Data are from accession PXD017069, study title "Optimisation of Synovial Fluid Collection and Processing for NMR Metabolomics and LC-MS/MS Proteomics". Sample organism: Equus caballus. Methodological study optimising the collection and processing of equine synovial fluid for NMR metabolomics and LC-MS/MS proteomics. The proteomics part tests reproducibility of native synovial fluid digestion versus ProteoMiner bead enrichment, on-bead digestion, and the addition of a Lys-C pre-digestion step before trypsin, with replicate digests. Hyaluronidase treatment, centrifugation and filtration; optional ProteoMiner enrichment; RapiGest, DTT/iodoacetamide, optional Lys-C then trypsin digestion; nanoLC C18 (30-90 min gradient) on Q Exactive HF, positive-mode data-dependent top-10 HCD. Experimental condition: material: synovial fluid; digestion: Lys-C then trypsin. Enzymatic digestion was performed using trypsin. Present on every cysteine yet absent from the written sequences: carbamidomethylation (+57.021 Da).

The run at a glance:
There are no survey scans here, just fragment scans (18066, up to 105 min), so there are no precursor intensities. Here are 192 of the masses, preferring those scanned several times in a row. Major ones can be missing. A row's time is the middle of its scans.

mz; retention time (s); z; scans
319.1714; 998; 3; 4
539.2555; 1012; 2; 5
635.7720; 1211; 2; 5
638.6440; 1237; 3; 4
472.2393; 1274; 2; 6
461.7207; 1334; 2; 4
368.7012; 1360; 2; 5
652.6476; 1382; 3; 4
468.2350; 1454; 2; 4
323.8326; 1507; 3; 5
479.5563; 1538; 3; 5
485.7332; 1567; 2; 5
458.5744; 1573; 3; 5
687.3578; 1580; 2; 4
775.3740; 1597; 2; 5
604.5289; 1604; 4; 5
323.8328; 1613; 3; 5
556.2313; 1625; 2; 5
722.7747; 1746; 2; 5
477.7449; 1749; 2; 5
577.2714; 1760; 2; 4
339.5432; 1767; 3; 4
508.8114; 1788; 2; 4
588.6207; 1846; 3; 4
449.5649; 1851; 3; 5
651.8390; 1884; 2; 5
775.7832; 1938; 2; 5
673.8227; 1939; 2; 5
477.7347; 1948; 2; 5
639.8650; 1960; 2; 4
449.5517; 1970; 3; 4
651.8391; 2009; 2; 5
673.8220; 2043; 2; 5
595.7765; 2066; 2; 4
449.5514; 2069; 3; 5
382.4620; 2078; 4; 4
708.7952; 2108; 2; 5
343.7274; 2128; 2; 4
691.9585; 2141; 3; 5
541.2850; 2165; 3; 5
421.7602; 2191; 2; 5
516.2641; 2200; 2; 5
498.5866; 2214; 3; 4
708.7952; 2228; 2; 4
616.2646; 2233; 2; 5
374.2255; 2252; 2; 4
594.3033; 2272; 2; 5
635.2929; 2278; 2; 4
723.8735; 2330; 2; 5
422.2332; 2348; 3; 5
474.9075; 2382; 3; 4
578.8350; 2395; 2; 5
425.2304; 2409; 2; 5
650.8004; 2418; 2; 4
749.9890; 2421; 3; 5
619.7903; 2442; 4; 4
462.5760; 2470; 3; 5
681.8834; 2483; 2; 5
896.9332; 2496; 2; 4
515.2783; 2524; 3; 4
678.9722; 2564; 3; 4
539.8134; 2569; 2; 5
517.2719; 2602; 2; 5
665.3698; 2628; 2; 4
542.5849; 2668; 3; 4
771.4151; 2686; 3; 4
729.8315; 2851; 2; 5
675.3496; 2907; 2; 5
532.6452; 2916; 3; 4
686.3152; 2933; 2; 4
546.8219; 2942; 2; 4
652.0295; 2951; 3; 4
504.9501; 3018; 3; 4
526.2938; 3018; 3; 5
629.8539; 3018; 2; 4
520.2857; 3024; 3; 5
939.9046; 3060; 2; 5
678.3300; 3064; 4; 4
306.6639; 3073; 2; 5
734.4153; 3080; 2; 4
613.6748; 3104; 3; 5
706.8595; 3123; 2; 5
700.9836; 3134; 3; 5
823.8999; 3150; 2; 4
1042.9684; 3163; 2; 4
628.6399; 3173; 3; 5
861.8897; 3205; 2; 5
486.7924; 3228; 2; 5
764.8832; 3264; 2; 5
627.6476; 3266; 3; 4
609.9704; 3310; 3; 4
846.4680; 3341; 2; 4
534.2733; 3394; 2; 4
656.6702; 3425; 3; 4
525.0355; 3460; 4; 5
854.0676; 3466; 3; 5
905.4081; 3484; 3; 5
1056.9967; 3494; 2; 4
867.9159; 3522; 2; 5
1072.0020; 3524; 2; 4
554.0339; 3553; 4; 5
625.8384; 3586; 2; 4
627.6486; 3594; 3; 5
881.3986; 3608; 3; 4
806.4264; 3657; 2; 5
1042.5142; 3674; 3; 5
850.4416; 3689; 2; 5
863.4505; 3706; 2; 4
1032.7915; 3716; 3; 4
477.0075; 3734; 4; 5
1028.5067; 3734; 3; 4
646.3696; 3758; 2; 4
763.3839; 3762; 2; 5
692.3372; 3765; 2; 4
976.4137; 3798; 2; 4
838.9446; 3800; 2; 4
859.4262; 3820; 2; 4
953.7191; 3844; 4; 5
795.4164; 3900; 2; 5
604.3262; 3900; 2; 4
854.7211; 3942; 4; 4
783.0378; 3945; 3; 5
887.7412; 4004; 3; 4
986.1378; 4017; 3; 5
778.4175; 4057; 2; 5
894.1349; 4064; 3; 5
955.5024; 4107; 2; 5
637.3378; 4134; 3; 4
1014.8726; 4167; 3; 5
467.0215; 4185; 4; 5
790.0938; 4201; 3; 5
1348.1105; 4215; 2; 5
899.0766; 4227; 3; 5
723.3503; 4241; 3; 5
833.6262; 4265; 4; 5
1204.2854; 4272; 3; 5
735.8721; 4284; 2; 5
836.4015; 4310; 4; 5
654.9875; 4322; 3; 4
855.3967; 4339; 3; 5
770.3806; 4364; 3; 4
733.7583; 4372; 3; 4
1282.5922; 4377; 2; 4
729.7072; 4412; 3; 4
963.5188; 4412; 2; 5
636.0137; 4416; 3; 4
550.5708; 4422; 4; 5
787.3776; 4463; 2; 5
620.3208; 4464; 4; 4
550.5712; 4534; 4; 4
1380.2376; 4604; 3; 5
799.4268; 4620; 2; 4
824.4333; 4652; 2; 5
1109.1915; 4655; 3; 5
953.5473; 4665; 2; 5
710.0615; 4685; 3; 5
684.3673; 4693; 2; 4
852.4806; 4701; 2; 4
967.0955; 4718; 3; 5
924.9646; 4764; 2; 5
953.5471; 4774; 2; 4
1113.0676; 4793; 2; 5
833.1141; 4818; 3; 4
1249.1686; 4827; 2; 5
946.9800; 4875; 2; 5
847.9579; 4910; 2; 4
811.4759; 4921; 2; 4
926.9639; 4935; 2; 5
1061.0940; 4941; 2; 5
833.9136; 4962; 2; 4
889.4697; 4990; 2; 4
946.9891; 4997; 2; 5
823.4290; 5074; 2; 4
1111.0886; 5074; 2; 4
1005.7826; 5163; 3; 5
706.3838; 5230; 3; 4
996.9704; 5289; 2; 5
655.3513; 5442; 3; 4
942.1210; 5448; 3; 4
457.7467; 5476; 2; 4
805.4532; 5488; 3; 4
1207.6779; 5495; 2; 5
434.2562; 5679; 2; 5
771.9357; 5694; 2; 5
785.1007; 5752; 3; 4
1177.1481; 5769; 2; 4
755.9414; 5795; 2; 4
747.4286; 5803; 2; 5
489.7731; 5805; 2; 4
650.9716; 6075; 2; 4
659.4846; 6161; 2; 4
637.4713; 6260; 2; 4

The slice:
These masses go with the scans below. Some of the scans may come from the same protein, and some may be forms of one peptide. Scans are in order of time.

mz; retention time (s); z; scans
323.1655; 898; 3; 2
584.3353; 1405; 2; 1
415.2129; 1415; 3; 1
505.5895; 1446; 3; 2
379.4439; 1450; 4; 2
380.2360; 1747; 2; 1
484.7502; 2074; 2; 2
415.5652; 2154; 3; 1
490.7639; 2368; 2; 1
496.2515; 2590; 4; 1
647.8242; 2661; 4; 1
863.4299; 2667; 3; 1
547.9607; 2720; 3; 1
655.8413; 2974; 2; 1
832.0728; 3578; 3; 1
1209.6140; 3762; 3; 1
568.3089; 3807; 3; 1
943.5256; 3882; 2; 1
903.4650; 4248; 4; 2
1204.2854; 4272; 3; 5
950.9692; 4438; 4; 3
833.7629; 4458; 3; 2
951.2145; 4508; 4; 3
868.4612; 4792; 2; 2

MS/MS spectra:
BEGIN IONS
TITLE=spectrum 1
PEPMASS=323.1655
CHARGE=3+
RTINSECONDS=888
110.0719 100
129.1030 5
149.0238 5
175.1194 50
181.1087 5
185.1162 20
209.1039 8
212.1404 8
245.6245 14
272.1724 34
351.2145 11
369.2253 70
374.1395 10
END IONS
Ion assignments:
175.1194  y1
272.1724  y2
369.2253  y3
185.1162  y3++
351.2145  y3-H2O
212.1404  b2-CH4SO
374.1395  b3-NH3
181.1087  internal-AH-CO
209.1039  internal-AH
110.0719  imm(H)
Assignment: KM[Oxidation]DAHPPR
Certainty: 0.90
Close rivals: none close
Protein: Gelsolin (GSN, Q28372)

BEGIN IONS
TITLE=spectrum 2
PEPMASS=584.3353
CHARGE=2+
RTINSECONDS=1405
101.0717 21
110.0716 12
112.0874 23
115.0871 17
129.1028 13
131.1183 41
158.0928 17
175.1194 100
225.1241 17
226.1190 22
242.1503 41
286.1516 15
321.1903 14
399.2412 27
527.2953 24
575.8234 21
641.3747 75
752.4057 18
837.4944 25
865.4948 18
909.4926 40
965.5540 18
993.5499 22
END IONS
Ion assignments:
175.1194  y1
641.3747  y5
321.1903  y5++
399.2412  y6++
242.1503  b2
527.2953  b4
752.4057  b6
865.4948  b7
993.5499  b8
158.0928  y1-NH3
286.1516  y2-NH3
909.4926  y7-NH3
225.1241  b2-NH3
837.4944  a7
965.5540  a8
575.8234  parent-NH3++
226.1190  internal-PQ
101.0717  imm(Q)
112.0874  imm(R-NH3)
Assignment: LQERPQIQR
Certainty: 0.99
Close rivals: none close
Protein: Pregnancy zone protein (LOC100061763, F6REX3)

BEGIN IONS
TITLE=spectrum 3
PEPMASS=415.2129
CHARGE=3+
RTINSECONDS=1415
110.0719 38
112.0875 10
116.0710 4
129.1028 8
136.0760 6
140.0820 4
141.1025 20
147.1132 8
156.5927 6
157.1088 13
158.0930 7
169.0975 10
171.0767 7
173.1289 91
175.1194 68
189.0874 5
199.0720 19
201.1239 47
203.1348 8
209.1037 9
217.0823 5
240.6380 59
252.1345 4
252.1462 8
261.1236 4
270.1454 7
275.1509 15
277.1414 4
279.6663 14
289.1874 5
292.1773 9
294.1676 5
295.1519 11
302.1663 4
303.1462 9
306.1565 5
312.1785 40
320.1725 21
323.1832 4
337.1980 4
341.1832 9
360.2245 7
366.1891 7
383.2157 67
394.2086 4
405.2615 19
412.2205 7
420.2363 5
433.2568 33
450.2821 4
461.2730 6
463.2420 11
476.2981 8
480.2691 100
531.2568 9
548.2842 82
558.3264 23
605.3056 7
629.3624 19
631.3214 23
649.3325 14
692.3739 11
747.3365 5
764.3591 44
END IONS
Ion assignments:
175.1194  y1
312.1785  y2
156.5927  y2++
383.2157  y3
480.2691  y4
240.6380  y4++
320.1725  b2
433.2568  b3
548.2842  b4
649.3325  b5
764.3591  b6
157.1088  y1-H2O
158.0930  y1-NH3
294.1676  y2-H2O
295.1519  y2-NH3
366.1891  y3-NH3
463.2420  y4-NH3
303.1462  b2-NH3
531.2568  b4-NH3
631.3214  b5-H2O
747.3365  b6-NH3
292.1773  a2
405.2615  a3
141.1025  internal-PA-CO
169.0975  internal-PA
189.0874  internal-DT-CO
199.0720  internal-DT-H2O
209.1037  internal-AH
217.0823  internal-DT
306.1565  internal-PAH
110.0719  imm(H)
112.0875  imm(R-NH3)
136.0760  imm(Y)
Assignment: RYIDTDPAHR
Certainty: 0.99
Close rivals: none close
Protein: Gelsolin (GSN, Q28372)

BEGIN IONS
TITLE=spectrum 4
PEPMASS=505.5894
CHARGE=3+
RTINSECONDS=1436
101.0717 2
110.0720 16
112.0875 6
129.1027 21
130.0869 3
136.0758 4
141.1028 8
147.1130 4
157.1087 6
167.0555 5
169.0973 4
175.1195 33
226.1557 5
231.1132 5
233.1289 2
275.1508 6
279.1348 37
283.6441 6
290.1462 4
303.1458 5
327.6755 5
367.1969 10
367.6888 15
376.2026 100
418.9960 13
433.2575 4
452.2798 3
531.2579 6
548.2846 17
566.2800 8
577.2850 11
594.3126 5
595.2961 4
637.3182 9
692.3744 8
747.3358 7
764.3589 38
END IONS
Relative to scan 3, this peptide measures about 271.13 Da heavier. Recurring here: that scan's b3, b4, b6 and y1. Shifted by that mass, divided by the ion's charge: that scan's y4++ to 376.2026 (y6++ here).
Ion assignments:
175.1195  y1
290.1462  y2
327.6755  y5++
376.2026  y6++
433.2575  b3
548.2846  b4
764.3589  b6
157.1087  y1-H2O
566.2800  y4-NH3
283.6441  y4-NH3++
637.3182  y5-NH3
367.1969  y6-H2O++
367.6888  y6-NH3++
303.1458  b2-NH3
531.2579  b4-NH3
747.3358  b6-NH3
141.1028  internal-PA-CO
169.0973  internal-PA
577.2850  internal-PAHRD
110.0720  imm(H)
112.0875  imm(R-NH3)
136.0758  imm(Y)
Assignment: RYIDTDPAHRDR
Certainty: 0.99
Close rivals: none close
Protein: Gelsolin (GSN, Q28372)

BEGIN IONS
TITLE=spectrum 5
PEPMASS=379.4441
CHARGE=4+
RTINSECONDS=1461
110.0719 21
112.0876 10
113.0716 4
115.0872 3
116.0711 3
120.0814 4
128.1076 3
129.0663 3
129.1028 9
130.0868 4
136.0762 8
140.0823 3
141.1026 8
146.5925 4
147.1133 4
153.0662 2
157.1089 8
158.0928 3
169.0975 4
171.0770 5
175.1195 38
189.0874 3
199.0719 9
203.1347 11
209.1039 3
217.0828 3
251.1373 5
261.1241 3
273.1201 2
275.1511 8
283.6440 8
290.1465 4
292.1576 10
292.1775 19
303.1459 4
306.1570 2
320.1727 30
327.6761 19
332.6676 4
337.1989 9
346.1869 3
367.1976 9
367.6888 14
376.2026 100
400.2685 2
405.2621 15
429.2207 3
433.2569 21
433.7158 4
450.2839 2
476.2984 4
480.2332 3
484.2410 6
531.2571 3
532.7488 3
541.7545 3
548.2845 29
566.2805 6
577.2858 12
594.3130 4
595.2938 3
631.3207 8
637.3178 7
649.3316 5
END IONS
The same neutral mass as scan 4, at another charge and at about the same time. Recurring here: scan 4's b3, b4, y1, y2, y5++ and y6++.
Ion assignments:
175.1195  y1
290.1465  y2
292.1576  y4++
327.6761  y5++
376.2026  y6++
251.1373  y6+++
433.7158  y7++
484.2410  y8++
541.7545  y9++
320.1727  b2
433.2569  b3
548.2845  b4
649.3316  b5
157.1089  y1-H2O
158.0928  y1-NH3
273.1201  y2-NH3
429.2207  y3-NH3
566.2805  y4-NH3
283.6440  y4-NH3++
637.3178  y5-NH3
367.1976  y6-H2O++
367.6888  y6-NH3++
532.7488  y9-H2O++
303.1459  b2-NH3
531.2571  b4-NH3
631.3207  b5-H2O
292.1775  a2
405.2621  a3
141.1026  internal-PA-CO
169.0975  internal-PA
189.0874  internal-DT-CO
199.0719  internal-DT-H2O
209.1039  internal-AH
217.0828  internal-DT
306.1570  internal-PAH
480.2332  internal-AHRD
577.2858  internal-PAHRD
110.0719  imm(H)
112.0876  imm(R-NH3)
136.0762  imm(Y)
Assignment: RYIDTDPAHRDR
Certainty: 0.99
Close rivals: none close
Protein: Gelsolin (GSN, Q28372)

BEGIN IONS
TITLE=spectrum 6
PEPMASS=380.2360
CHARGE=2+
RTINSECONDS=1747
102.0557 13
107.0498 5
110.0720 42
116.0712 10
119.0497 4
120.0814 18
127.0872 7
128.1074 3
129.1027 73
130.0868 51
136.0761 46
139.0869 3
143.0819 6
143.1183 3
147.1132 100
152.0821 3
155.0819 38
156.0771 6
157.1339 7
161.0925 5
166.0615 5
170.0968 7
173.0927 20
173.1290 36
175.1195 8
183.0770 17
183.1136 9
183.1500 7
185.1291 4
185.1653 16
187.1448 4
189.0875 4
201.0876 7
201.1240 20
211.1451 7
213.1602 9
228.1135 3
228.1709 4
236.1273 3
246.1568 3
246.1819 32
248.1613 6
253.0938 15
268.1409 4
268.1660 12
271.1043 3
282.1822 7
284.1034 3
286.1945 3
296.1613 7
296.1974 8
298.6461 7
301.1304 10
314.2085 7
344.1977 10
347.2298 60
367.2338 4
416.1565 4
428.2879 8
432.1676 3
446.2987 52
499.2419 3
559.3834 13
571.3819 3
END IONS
Ion assignments:
147.1132  y1
246.1819  y2
347.2298  y3
446.2987  y4
559.3834  y5
201.0876  b2
129.1027  y1-H2O
130.0868  y1-NH3
228.1709  y2-H2O
428.2879  y4-H2O
183.0770  b2-H2O
296.1613  b3-H2O
102.0557  a1
173.0927  a2
157.1339  internal-AI-CO
173.1290  internal-VT-CO
183.1136  internal-VT-H2O
185.1291  internal-AI
185.1653  internal-IV-CO
201.1240  internal-VT
213.1602  internal-IV
296.1974  internal-IVT-H2O
314.2085  internal-IVT
Assignment: EAIVTVK
Certainty: 0.85
Close rivals: none close
Protein: Pregnancy zone protein (LOC100061763, F6REX3)

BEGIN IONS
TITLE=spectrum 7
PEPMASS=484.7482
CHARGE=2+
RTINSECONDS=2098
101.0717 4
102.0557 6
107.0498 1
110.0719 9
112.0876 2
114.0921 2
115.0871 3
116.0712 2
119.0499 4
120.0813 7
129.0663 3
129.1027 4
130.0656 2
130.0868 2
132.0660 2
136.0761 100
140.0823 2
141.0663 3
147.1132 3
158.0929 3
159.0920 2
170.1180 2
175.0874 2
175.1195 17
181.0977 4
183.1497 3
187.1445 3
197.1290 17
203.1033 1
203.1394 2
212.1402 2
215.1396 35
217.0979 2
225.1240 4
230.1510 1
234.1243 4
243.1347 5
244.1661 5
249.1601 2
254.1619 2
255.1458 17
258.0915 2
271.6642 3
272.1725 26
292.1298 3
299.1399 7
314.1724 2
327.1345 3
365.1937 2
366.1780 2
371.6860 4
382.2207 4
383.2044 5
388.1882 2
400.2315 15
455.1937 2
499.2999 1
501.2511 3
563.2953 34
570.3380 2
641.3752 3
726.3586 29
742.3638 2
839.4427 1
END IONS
Ion assignments:
175.1195  y1
272.1725  y2
400.2315  y3
563.2953  y4
726.3586  y5
839.4427  y6
243.1347  b2
158.0929  y1-NH3
254.1619  y2-H2O
255.1458  y2-NH3
382.2207  y3-H2O
383.2044  y3-NH3
225.1240  b2-H2O
388.1882  b3-H2O
102.0557  a1
215.1396  a2
292.1298  internal-YQ
299.1399  internal-YY-CO
327.1345  internal-YY
455.1937  internal-YYQ
101.0717  imm(Q)
112.0876  imm(R-NH3)
136.0761  imm(Y)
Assignment: ELYYQPR
Certainty: 0.99
Close rivals: none close
Protein: Pregnancy zone protein (LOC100061763, F6REX3)

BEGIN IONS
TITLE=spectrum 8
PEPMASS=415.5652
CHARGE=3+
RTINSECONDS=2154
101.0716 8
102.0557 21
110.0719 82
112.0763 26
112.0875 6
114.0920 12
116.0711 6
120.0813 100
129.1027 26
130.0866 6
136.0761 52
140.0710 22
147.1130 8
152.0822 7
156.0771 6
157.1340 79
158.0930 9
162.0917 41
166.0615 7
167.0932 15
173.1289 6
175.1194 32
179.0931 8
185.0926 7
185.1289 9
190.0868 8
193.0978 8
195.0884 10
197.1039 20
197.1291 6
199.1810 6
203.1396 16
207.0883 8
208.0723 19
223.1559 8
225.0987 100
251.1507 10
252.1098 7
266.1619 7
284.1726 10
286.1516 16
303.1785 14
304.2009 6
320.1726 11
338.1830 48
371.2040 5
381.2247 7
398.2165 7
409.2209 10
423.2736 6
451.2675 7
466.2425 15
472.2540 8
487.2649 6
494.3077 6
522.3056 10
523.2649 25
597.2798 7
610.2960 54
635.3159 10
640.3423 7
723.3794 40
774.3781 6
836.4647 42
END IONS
Ion assignments:
175.1194  y1
303.1785  y2
466.2425  y3
523.2649  y4
610.2960  y5
723.3794  y6
836.4647  y7
487.2649  y8++
185.1289  b2
409.2209  b4
522.3056  b5
158.0930  y1-NH3
286.1516  y2-NH3
157.1340  a2
381.2247  a4
494.3077  a5
197.1039  internal-SH-CO
207.0883  internal-SH-H2O
223.1559  internal-HL-CO
225.0987  internal-SH
251.1507  internal-HL
320.1726  internal-ISH-H2O
338.1830  internal-ISH
451.2675  internal-ISHL
101.0716  imm(Q)
110.0719  imm(H)
112.0875  imm(R-NH3)
136.0761  imm(Y)
Assignment: AISHLISGYQR
Certainty: 0.99
Close rivals: none close
Protein: Pregnancy zone protein (LOC100061763, F6REX3)

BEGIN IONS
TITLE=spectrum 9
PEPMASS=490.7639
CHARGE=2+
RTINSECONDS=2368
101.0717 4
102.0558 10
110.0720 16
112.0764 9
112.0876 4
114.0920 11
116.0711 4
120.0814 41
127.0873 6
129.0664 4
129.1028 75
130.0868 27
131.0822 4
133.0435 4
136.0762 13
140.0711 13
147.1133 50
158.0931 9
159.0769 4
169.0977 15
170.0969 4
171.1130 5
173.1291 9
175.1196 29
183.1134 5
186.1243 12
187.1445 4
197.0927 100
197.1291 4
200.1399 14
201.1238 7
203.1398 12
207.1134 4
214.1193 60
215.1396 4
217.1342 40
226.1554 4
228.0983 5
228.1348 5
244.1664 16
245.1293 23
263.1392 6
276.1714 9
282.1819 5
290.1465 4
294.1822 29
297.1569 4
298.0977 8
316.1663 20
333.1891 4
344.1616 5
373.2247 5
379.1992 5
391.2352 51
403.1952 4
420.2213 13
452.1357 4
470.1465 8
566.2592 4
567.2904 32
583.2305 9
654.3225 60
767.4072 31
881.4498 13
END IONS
Ion assignments:
175.1196  y1
333.1891  y3
420.2213  y4
567.2904  y5
654.3225  y6
767.4072  y7
881.4498  y8
214.1193  b2
158.0931  y1-NH3
316.1663  y3-NH3
403.1952  y4-NH3
197.0927  b2-NH3
186.1243  a2
131.0822  internal-SA-CO
159.0769  internal-SA
173.1291  internal-LS-CO
183.1134  internal-LS-H2O
200.1399  internal-NL-CO
201.1238  internal-LS
228.1348  internal-NL
112.0876  imm(R-NH3)
120.0814  imm(F)
Assignment: VNLSFSSAR
Certainty: 0.99
Close rivals: none close
Protein: Pregnancy zone protein (LOC100061763, F6REX3)

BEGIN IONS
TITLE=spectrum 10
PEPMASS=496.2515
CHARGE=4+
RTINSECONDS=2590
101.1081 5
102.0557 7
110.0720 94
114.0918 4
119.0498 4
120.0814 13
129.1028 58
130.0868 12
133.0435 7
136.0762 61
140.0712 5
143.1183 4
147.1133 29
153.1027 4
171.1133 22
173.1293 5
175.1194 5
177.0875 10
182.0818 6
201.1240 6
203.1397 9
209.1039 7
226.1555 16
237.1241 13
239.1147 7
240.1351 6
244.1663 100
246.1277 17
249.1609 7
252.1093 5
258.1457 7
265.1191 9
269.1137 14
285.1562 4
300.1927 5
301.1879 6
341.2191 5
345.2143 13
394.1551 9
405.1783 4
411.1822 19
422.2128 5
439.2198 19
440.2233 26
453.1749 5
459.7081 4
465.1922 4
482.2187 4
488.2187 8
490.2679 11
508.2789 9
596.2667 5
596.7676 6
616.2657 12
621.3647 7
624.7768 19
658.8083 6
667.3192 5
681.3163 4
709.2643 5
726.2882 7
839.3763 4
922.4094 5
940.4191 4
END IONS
Ion assignments:
147.1133  y1
244.1663  y2
345.2143  y3
508.2789  y4
621.3647  y5
411.1822  b3
482.2187  b4
726.2882  b6
839.3763  b7
940.4191  b8
596.2667  b10++
624.7768  b11++
681.3163  b12++
129.1028  y1-H2O
130.0868  y1-NH3
226.1555  y2-H2O
490.2679  y4-H2O
922.4094  b8-H2O
616.2657  b11-NH3++
133.0435  a1
246.1277  a2
143.1183  internal-GI-CO
171.1133  internal-GI
209.1039  internal-HA
237.1241  internal-YT-CO
239.1147  internal-TH
252.1093  internal-HN
265.1191  internal-YT
285.1562  internal-NGI
422.2128  internal-HNGI
453.1749  internal-HAED
101.1081  imm(K)
102.0557  imm(E)
110.0720  imm(H)
136.0762  imm(Y)
596.7676  b10++ isotope
Assignment: CIHAEDITHNGIIYTPK
Certainty: 0.99
Close rivals: none close
Protein: Pregnancy zone protein (LOC100061763, F6REX3)

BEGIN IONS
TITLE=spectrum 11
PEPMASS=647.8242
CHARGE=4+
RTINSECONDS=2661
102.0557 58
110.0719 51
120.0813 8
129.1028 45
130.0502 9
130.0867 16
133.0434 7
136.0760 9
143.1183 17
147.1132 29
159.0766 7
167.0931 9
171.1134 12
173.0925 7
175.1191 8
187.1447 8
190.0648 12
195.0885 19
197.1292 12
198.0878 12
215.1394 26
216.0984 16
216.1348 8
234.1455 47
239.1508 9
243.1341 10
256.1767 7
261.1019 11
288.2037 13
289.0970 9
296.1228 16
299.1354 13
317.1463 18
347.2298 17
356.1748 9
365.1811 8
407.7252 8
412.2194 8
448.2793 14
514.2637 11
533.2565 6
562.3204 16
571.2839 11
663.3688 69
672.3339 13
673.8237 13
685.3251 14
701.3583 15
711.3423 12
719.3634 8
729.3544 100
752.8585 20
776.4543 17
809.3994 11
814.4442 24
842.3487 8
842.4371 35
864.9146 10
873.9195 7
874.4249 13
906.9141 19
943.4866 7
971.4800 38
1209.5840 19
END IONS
Ion assignments:
147.1132  y1
234.1455  y2
347.2298  y3
448.2793  y4
562.3204  y5
663.3688  y6
776.4543  y7
1209.5840  y11
673.8237  y12++
752.8585  y14++
809.3994  y15++
873.9195  y16++
256.1767  b2
514.2637  b4
571.2839  b5
672.3339  b6
729.3544  b7
365.1811  b7++
842.4371  b8
971.4800  b9
906.9141  b17++
129.1028  y1-H2O
130.0867  y1-NH3
216.1348  y2-H2O
864.9146  y16-H2O++
239.1508  b2-NH3
711.3423  b7-H2O
356.1748  b7-H2O++
701.3583  a7
814.4442  a8
943.4866  a9
143.1183  internal-GL-CO
159.0766  internal-GT
167.0931  internal-GH-CO
171.1134  internal-GL
187.1447  internal-LT-CO
195.0885  internal-GH
197.1292  internal-LT-H2O
198.0878  internal-TN-H2O
215.1394  internal-LT
216.0984  internal-TN
243.1341  internal-LE
299.1354  internal-TNT-H2O
317.1463  internal-TNT
102.0557  imm(E)
110.0719  imm(H)
133.0434  imm(C(cam))
874.4249  y16++ isotope
Assignment: VREEGTGLELTGHGSCEITNTLSK
Certainty: 0.99
Close rivals: none close
Protein: Pregnancy zone protein (LOC100061763, F6REX3)

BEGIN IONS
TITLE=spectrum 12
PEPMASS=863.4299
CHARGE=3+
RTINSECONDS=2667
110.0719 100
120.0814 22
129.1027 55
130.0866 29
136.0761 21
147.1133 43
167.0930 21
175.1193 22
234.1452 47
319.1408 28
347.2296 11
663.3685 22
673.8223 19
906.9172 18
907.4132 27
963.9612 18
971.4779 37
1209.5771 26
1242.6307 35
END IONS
Same neutral mass as scan 11, at another charge and at about the same time. Recurring here: scan 11's b9, b17++, y1, y2, y3, y6, y11 and y12++.
Ion assignments:
147.1133  y1
234.1452  y2
347.2296  y3
663.3685  y6
1209.5771  y11
673.8223  y12++
971.4779  b9
1242.6307  b12
906.9172  b17++
129.1027  y1-H2O
130.0866  y1-NH3
110.0719  imm(H)
907.4132  b17++ isotope
Assignment: VREEGTGLELTGHGSCEITNTLSK
Certainty: 0.90
Close rivals: none close
Protein: Pregnancy zone protein (LOC100061763, F6REX3)

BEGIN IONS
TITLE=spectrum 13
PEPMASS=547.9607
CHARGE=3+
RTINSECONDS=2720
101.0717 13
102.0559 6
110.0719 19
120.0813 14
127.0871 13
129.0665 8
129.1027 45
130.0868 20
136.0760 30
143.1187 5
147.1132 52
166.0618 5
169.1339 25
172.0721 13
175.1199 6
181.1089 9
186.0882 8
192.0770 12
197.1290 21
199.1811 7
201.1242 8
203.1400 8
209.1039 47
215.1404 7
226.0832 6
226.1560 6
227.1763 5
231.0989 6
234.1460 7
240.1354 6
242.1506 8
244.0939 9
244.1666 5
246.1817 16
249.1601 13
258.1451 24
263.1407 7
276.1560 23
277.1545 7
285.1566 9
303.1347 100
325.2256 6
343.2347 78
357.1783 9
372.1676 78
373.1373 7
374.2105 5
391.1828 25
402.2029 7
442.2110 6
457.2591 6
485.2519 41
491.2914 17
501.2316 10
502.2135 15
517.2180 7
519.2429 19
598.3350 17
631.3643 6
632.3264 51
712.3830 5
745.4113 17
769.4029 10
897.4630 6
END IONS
Ion assignments:
147.1132  y1
276.1560  y2
391.1828  y3
519.2429  y4
632.3264  y5
745.4113  y6
209.1039  b2
372.1676  b3
485.2519  b4
598.3350  b5
712.3830  b6
769.4029  b7
897.4630  b8
129.1027  y1-H2O
130.0868  y1-NH3
258.1451  y2-H2O
501.2316  y4-H2O
502.2135  y4-NH3
181.1089  a2
457.2591  a4
172.0721  internal-NG
186.0882  internal-GQ
199.1811  internal-IL-CO
227.1763  internal-IL
242.1506  internal-QI
244.0939  internal-QD
249.1601  internal-YI-CO
277.1545  internal-YI
285.1566  internal-LNG
357.1783  internal-LQD
373.1373  internal-QDE
101.0717  imm(Q)
102.0559  imm(E)
110.0719  imm(H)
136.0760  imm(Y)
Assignment: AHYILNGQILQDEK
Certainty: 0.99
Close rivals: none close
Protein: Pregnancy zone protein (LOC100061763, F6REX3)

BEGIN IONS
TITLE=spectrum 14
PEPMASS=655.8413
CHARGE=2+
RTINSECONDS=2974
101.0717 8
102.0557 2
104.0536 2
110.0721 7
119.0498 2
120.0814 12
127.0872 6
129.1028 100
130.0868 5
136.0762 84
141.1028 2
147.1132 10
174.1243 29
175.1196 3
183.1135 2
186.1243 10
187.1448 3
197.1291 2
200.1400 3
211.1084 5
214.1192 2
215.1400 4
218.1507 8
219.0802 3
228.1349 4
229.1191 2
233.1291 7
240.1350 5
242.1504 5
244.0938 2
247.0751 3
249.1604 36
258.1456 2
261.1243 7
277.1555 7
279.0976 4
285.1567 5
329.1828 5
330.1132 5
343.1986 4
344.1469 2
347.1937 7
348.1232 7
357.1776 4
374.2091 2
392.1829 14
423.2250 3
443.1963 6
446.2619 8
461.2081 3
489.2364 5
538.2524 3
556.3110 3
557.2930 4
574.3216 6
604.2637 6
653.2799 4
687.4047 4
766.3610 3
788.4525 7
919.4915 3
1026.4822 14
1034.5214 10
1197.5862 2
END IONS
Ion assignments:
147.1132  y1
218.1507  y2
347.1937  y3
446.2619  y4
574.3216  y5
687.4047  y6
788.4525  y7
919.4915  y8
1034.5214  y9
1197.5862  y10
277.1555  b2
392.1829  b3
129.1028  y1-H2O
130.0868  y1-NH3
200.1400  y2-H2O
329.1828  y3-H2O
556.3110  y5-H2O
557.2930  y5-NH3
249.1604  a2
187.1448  internal-TI-CO
197.1291  internal-TI-H2O
211.1084  internal-VE-H2O
215.1400  internal-TI
219.0802  internal-DM-CO
228.1349  internal-QV
229.1191  internal-VE
242.1504  internal-IQ
247.0751  internal-DM
279.0976  internal-YD
330.1132  internal-DMT-H2O
343.1986  internal-TIQ
348.1232  internal-DMT
357.1776  internal-QVE
461.2081  internal-DMTI
101.0717  imm(Q)
102.0557  imm(E)
104.0536  imm(M)
136.0762  imm(Y)
Assignment: LYDMTIQVEAK
Certainty: 0.99
Close rivals: none close
Protein: Pregnancy zone protein (LOC100061763, F6REX3)

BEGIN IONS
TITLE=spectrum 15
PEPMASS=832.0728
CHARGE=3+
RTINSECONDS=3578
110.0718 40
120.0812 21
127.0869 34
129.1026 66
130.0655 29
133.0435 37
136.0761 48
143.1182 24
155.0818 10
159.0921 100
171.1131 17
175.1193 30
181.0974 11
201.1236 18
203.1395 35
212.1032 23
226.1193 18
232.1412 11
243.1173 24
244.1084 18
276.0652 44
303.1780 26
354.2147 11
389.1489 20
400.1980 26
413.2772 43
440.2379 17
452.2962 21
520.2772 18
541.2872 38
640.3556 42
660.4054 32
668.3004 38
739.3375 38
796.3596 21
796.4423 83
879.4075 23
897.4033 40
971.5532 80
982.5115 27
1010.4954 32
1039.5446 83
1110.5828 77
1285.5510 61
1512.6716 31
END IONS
Ion assignments:
175.1193  y1
232.1412  y2
303.1780  y3
440.2379  y4
541.2872  y5
640.3556  y6
796.4423  y8
1039.5446  y10
520.2772  y10++
1110.5828  y11
668.3004  b6
739.3375  b7
796.3596  b8
897.4033  b9
1010.4954  b10
1285.5510  b12
1512.6716  b15
143.1182  internal-VA-CO
171.1131  internal-VA
201.1236  internal-VT
244.1084  internal-GW
276.0652  internal-CD
389.1489  internal-LCD
400.1980  internal-GWGV
110.0718  imm(H)
133.0435  imm(C(cam))
159.0921  imm(W)
Assignment: [Gln->pyro-Glu]-QDRDVAAGTLCDVAGWGVVTHAGR
Certainty: 0.99
Close rivals: none close
Protein: Complement factor D (A0A3Q2LBP6)

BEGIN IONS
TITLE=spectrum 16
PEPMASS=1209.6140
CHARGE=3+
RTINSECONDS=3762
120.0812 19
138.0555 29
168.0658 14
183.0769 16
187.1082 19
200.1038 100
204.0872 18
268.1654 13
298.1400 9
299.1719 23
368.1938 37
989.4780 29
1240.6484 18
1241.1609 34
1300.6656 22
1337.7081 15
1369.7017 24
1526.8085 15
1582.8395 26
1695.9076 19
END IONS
Ion assignments:
989.4780  y9
1300.6656  y12
1582.8395  y15
1695.9076  y16
1240.6484  y23++
200.1038  b2
299.1719  b3
183.0769  b2-NH3
368.1938  b4-H2O
187.1082  internal-VS
268.1654  internal-LGP
298.1400  internal-AEP
120.0812  imm(F)
1241.1609  y23++ isotope
Assignment: AQVSVFEEGAEPEAM[Oxidation]LQVLGPKPTLPEATEDTVK
Certainty: 0.60
Close rivals: none close
Protein: Gelsolin (GSN, Q28372), if the peptide is right

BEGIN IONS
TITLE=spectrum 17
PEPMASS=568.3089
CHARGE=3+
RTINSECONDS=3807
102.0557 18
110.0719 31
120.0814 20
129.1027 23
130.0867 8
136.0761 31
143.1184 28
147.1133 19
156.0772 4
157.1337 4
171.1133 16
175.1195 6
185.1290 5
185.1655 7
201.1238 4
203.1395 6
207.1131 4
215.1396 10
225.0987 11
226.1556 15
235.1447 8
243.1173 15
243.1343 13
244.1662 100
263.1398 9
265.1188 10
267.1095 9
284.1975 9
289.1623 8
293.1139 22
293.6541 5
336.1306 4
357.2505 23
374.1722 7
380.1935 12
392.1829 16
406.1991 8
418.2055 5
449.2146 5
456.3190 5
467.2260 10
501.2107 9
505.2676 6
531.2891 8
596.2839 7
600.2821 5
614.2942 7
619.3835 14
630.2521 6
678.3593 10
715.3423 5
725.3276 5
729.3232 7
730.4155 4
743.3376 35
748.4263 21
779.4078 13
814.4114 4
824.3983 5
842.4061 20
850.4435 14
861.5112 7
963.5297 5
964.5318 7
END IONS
Ion assignments:
147.1133  y1
244.1662  y2
357.2505  y3
456.3190  y4
619.3835  y5
748.4263  y6
861.5112  y7
243.1343  b2
380.1935  b3
467.2260  b4
614.2942  b5
743.3376  b6
842.4061  b7
129.1027  y1-H2O
130.0867  y1-NH3
226.1556  y2-H2O
730.4155  y6-H2O
449.2146  b4-H2O
596.2839  b5-H2O
725.3276  b6-H2O
824.3983  b7-H2O
215.1396  a2
715.3423  a6
814.4114  a7
225.0987  internal-HS
235.1447  internal-YV-CO
263.1398  internal-YV
265.1188  internal-EY-CO
267.1095  internal-EH
293.1139  internal-EY
374.1722  internal-EYV-H2O
392.1829  internal-EYV
406.1991  internal-IEY
501.2107  internal-EHSF
505.2676  internal-VIEY
102.0557  imm(E)
110.0719  imm(H)
120.0814  imm(F)
136.0761  imm(Y)
Assignment: IEHSFEVIEYVLPK
Certainty: 0.99
Close rivals: none close
Protein: Pregnancy zone protein (LOC100061763, F6REX3)

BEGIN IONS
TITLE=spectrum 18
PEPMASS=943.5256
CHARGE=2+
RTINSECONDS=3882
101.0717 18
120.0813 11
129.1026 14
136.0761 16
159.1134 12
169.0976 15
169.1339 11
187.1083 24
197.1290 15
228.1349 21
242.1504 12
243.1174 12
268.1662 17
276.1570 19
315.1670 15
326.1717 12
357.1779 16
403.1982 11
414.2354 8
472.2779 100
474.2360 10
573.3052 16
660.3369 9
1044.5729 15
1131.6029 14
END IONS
Ion assignments:
276.1570  y2
472.2779  y4
1044.5729  y10
1131.6029  y11
187.1083  b2
414.2354  b4
129.1026  y1-H2O
169.0976  b2-H2O
268.1662  b3-H2O
159.1134  a2
169.1339  internal-VP-CO
197.1290  internal-VP
228.1349  internal-VQ
242.1504  internal-QL
315.1670  internal-SVQ
326.1717  internal-PVE
357.1779  internal-QLD
403.1982  internal-SPAF
474.2360  internal-PAFSA
573.3052  internal-PAFSAV
101.0717  imm(Q)
120.0813  imm(F)
Assignment: VSVQLDISPAFSAVPVEK
Certainty: 0.90
Close rivals: none close
Protein: Pregnancy zone protein (LOC100061763, F6REX3)

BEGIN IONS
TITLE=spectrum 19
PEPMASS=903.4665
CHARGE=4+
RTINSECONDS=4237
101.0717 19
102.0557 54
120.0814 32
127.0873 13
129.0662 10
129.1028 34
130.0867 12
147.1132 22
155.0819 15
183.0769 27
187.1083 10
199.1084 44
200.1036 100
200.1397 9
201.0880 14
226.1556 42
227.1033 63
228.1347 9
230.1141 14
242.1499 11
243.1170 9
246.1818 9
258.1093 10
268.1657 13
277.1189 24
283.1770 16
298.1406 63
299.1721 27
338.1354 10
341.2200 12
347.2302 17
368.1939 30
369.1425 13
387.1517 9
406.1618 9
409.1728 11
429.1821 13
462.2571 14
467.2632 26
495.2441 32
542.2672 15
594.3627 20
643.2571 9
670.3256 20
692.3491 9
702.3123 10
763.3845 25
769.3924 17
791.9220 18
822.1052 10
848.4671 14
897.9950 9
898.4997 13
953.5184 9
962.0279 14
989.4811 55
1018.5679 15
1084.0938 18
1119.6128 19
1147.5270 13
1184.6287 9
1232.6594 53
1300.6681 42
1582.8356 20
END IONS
Ion assignments:
147.1132  y1
246.1818  y2
347.2302  y3
462.2571  y4
692.3491  y6
763.3845  y7
989.4811  y9
495.2441  y9++
1300.6681  y12
1582.8356  y15
791.9220  y15++
848.4671  y16++
897.9950  y17++
962.0279  y18++
1018.5679  y19++
1084.0938  y20++
1119.6128  y21++
1232.6594  y23++
822.1052  y23+++
200.1036  b2
299.1721  b3
1147.5270  b11
129.1028  y1-H2O
130.0867  y1-NH3
953.5184  y18-NH3++
183.0769  b2-NH3
368.1939  b4-H2O
467.2632  b5-H2O
127.0873  internal-GP-CO
129.0662  internal-GA
155.0819  internal-GP
187.1083  internal-VS
199.1084  internal-PT
200.1397  internal-QV-CO
201.0880  internal-AE
226.1556  internal-PK
227.1033  internal-EP
228.1347  internal-QV
242.1499  internal-LQ
258.1093  internal-EGA
268.1657  internal-LGP
277.1189  internal-FE
283.1770  internal-GPK
298.1406  internal-AEP
341.2200  internal-LQV
387.1517  internal-EEGA
406.1618  internal-FEE
429.1821  internal-PEAM
542.2672  internal-PEAML
643.2571  internal-PEATED
670.3256  internal-PEAMLQ
101.0717  imm(Q)
102.0557  imm(E)
120.0814  imm(F)
898.4997  y17++ isotope
Assignment: AQVSVFEEGAEPEAMLQVLGPKPTLPEATEDTVK
Certainty: 0.99
Close rivals: none close
Protein: Gelsolin (GSN, Q28372)

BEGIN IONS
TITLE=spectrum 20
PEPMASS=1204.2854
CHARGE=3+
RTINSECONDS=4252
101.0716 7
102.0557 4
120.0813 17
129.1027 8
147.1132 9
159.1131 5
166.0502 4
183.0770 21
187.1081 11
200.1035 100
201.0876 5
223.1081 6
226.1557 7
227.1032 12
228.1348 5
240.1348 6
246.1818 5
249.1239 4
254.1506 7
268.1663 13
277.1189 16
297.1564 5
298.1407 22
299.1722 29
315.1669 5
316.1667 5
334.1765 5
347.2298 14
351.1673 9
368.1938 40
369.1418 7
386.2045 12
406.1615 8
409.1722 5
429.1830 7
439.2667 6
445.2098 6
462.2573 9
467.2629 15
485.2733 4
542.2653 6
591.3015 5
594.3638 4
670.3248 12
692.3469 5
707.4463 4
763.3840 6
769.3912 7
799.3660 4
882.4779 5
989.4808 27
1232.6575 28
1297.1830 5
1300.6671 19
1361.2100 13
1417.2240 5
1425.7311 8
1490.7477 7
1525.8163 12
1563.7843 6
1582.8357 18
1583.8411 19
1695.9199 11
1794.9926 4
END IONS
Same neutral mass as scan 19, in a different charge state and at about the same time. Recurring here: scan 19's y3, y4, y6, y7, y9, y12, y15 and y23++.
Ion assignments:
147.1132  y1
246.1818  y2
347.2298  y3
462.2573  y4
591.3015  y5
692.3469  y6
763.3840  y7
989.4808  y9
1300.6671  y12
1525.8163  y14
1582.8357  y15
1695.9199  y16
1794.9926  y17
1232.6575  y23++
1297.1830  y24++
1361.2100  y26++
1425.7311  y27++
1563.7843  y29++
200.1035  b2
299.1722  b3
386.2045  b4
485.2733  b5
129.1027  y1-H2O
1417.2240  y27-NH3++
183.0770  b2-NH3
368.1938  b4-H2O
467.2629  b5-H2O
159.1131  internal-VS-CO
187.1081  internal-VS
201.0876  internal-AE
226.1557  internal-PK
227.1032  internal-EP
228.1348  internal-QV
249.1239  internal-FE-CO
268.1663  internal-LGP
277.1189  internal-FE
297.1564  internal-QVS-H2O
298.1407  internal-AEP
315.1669  internal-QVS
316.1667  internal-SVF-H2O
334.1765  internal-SVF
406.1615  internal-FEE
429.1830  internal-PEAM
445.2098  internal-EAML
542.2653  internal-PEAML
670.3248  internal-PEAMLQ
101.0716  imm(Q)
102.0557  imm(E)
120.0813  imm(F)
1583.8411  y15 isotope
Assignment: AQVSVFEEGAEPEAMLQVLGPKPTLPEATEDTVK
Certainty: 0.99
Close rivals: none close
Protein: Gelsolin (GSN, Q28372)

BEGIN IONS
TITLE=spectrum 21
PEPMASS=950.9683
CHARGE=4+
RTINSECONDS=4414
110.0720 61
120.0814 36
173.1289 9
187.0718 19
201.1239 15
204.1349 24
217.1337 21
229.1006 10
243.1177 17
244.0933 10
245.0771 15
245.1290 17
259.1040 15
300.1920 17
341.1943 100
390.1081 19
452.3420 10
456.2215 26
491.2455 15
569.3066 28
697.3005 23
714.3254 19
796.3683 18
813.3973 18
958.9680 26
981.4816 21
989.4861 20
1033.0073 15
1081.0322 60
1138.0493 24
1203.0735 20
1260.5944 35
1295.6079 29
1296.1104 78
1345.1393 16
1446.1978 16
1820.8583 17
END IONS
Ion assignments:
204.1349  y2
341.1943  y3
456.2215  y4
569.3066  y5
989.4861  y8
958.9680  y17++
1081.0322  y19++
1138.0493  y20++
1295.6079  y23++
1345.1393  y24++
714.3254  b8
813.3973  b9
697.3005  b8-NH3
796.3683  b9-NH3
981.4816  b11-H2O
173.1289  internal-SL-CO
187.0718  internal-AD
201.1239  internal-SL
217.1337  internal-PF-CO
229.1006  internal-PM
244.0933  internal-EN
245.0771  internal-DE
245.1290  internal-PF
259.1040  internal-SNG
300.1920  internal-VSL
110.0720  imm(H)
120.0814  imm(F)
1296.1104  y23++ isotope
Assignment: VSNGAGPMVVSLVADENPFAQGALRSEDCFILDHGK
Certainty: 0.90
Close rivals: none close
Protein: Gelsolin (GSN, Q28372)

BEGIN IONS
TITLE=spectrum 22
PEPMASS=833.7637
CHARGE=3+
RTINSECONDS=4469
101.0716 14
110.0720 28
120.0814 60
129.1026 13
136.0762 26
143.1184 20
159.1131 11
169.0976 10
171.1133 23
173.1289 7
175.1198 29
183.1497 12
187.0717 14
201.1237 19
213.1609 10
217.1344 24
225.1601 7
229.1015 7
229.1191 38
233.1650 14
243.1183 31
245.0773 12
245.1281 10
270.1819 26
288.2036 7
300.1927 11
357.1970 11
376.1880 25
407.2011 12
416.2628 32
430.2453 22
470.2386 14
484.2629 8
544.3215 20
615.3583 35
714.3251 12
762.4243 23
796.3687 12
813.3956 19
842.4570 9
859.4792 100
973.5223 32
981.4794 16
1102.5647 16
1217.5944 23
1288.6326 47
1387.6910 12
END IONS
Against scan 21, this peptide measures about 1301.57 Da lighter. Recurring here: that scan's b8 and b9. Moved by the same mass, divided by the ion's charge: scan 21's y19++ to 430.2453 (y8++ here).
Ion assignments:
175.1198  y1
288.2036  y2
416.2628  y4
544.3215  y5
615.3583  y6
762.4243  y7
859.4792  y8
430.2453  y8++
973.5223  y9
1102.5647  y10
1217.5944  y11
1288.6326  y12
1387.6910  y13
714.3251  b8
813.3956  b9
842.4570  y8-NH3
169.0976  b2-H2O
796.3687  b9-NH3
981.4794  b11-H2O
159.1131  a2
143.1184  internal-VA-CO
171.1133  internal-VA
173.1289  internal-SL-CO
187.0717  internal-AD
201.1237  internal-SL
213.1609  internal-LV
217.1344  internal-PF-CO
229.1015  internal-PM
245.0773  internal-DE
245.1281  internal-PF
300.1927  internal-VSL
101.0716  imm(Q)
120.0814  imm(F)
Assignment: VSNGAGPMVVSLVADENPFAQGALR
Certainty: 0.99
Close rivals: none close
Protein: Gelsolin (GSN, Q28372)

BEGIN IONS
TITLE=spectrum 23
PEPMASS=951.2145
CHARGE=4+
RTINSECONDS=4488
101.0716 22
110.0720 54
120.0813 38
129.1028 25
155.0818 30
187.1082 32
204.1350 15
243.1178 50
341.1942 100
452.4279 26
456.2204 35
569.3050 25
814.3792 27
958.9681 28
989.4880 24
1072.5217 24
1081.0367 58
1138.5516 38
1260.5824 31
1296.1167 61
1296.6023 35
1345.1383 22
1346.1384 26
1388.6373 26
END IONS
Relative to scan 21, this peptide measures about 0.98 Da heavier. The peaks in common include that scan's y2, y3, y4, y5, y8, y17++, y19++ and y24++. Moved by the same mass: that scan's b9 to 814.3792.
Ion assignments:
204.1350  y2
341.1942  y3
456.2204  y4
569.3050  y5
989.4880  y8
958.9681  y17++
1081.0367  y19++
1345.1383  y24++
187.1082  b2
814.3792  b9
129.1028  y1-H2O
1072.5217  y19-NH3++
155.0818  internal-GP
101.0716  imm(Q)
110.0720  imm(H)
120.0813  imm(F)
Assignment: VSN[Deamidated]GAGPMVVSLVADENPFAQGALRSEDCFILDHGK
Certainty: 0.55
Close rivals: VSNGAGPMVVSLVADEN[Deamidated]PFAQGALRSEDCFILDHGK, 0.30
Too few site-determining ions to place the modification firmly.
Protein: Gelsolin (GSN, Q28372)

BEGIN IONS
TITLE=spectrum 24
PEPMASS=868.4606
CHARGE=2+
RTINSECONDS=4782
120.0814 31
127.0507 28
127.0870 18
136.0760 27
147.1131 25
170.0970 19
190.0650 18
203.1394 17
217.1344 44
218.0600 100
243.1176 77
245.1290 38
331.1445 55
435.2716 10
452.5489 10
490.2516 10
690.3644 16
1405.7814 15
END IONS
Ion assignments:
147.1131  y1
490.2516  y4
1405.7814  y12
218.0600  b2
331.1445  b3
190.0650  a2
217.1344  internal-PF-CO
245.1290  internal-PF
690.3644  internal-PFFGQI
120.0814  imm(F)
Assignment: CGLPFFGQILLVDEK
Certainty: 0.90
Close rivals: none close
Protein: Pregnancy zone protein (LOC100061763, F6REX3)

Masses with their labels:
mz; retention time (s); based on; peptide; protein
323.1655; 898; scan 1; KM[Oxidation]DAHPPR; GSN
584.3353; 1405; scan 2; LQERPQIQR; Pregnancy zone protein (F6REX3)
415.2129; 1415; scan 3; RYIDTDPAHR; GSN
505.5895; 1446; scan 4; RYIDTDPAHRDR; GSN
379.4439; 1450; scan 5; RYIDTDPAHRDR; GSN
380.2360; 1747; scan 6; EAIVTVK; Pregnancy zone protein (F6REX3)
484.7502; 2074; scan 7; ELYYQPR; Pregnancy zone protein (F6REX3)
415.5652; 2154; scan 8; AISHLISGYQR; Pregnancy zone protein (F6REX3)
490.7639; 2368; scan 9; VNLSFSSAR; Pregnancy zone protein (F6REX3)
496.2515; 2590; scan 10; CIHAEDITHNGIIYTPK; Pregnancy zone protein (F6REX3)
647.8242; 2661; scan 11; VREEGTGLELTGHGSCEITNTLSK; Pregnancy zone protein (F6REX3)
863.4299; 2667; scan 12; VREEGTGLELTGHGSCEITNTLSK; Pregnancy zone protein (F6REX3)
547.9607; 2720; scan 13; AHYILNGQILQDEK; Pregnancy zone protein (F6REX3)
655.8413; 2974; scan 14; LYDMTIQVEAK; Pregnancy zone protein (F6REX3)
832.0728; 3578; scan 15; [Gln->pyro-Glu]-QDRDVAAGTLCDVAGWGVVTHAGR; Complement factor D (A0A3Q2LBP6)
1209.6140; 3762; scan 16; AQVSVFEEGAEPEAM[Oxidation]LQVLGPKPTLPEATEDTVK (uncertain); GSN, if the peptide is right
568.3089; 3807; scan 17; IEHSFEVIEYVLPK; Pregnancy zone protein (F6REX3)
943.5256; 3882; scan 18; VSVQLDISPAFSAVPVEK; Pregnancy zone protein (F6REX3)
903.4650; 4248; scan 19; AQVSVFEEGAEPEAMLQVLGPKPTLPEATEDTVK; GSN
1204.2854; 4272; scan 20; AQVSVFEEGAEPEAMLQVLGPKPTLPEATEDTVK; GSN
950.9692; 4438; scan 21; VSNGAGPMVVSLVADENPFAQGALRSEDCFILDHGK; GSN
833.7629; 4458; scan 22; VSNGAGPMVVSLVADENPFAQGALR; GSN
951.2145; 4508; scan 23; VSN[Deamidated]GAGPMVVSLVADENPFAQGALRSEDCFILDHGK (site uncertain); GSN
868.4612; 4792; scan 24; CGLPFFGQILLVDEK; Pregnancy zone protein (F6REX3)

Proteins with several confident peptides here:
- Scans 1, 3, 4, 5, 19, 20, 21, 22 and 23: 6 peptides of Gelsolin (GSN, Q28372). These scans cover residues 205-238, 252-287, 610-617 and 678-689 of its 731 residues. Scan 16 may belong here too.
- Scans 2, 6, 7, 8, 9, 10, 11, 12, 13, 14, 17, 18 and 24: 12 peptides of Pregnancy zone protein (LOC100061763, F6REX3). These scans cover residues 212-225, 313-347, 359-373, 476-489, 566-574, 641-657, 830-847, 1010-1020, 1199-1205, 1280-1286 and 1405-1413 of its 1477 residues.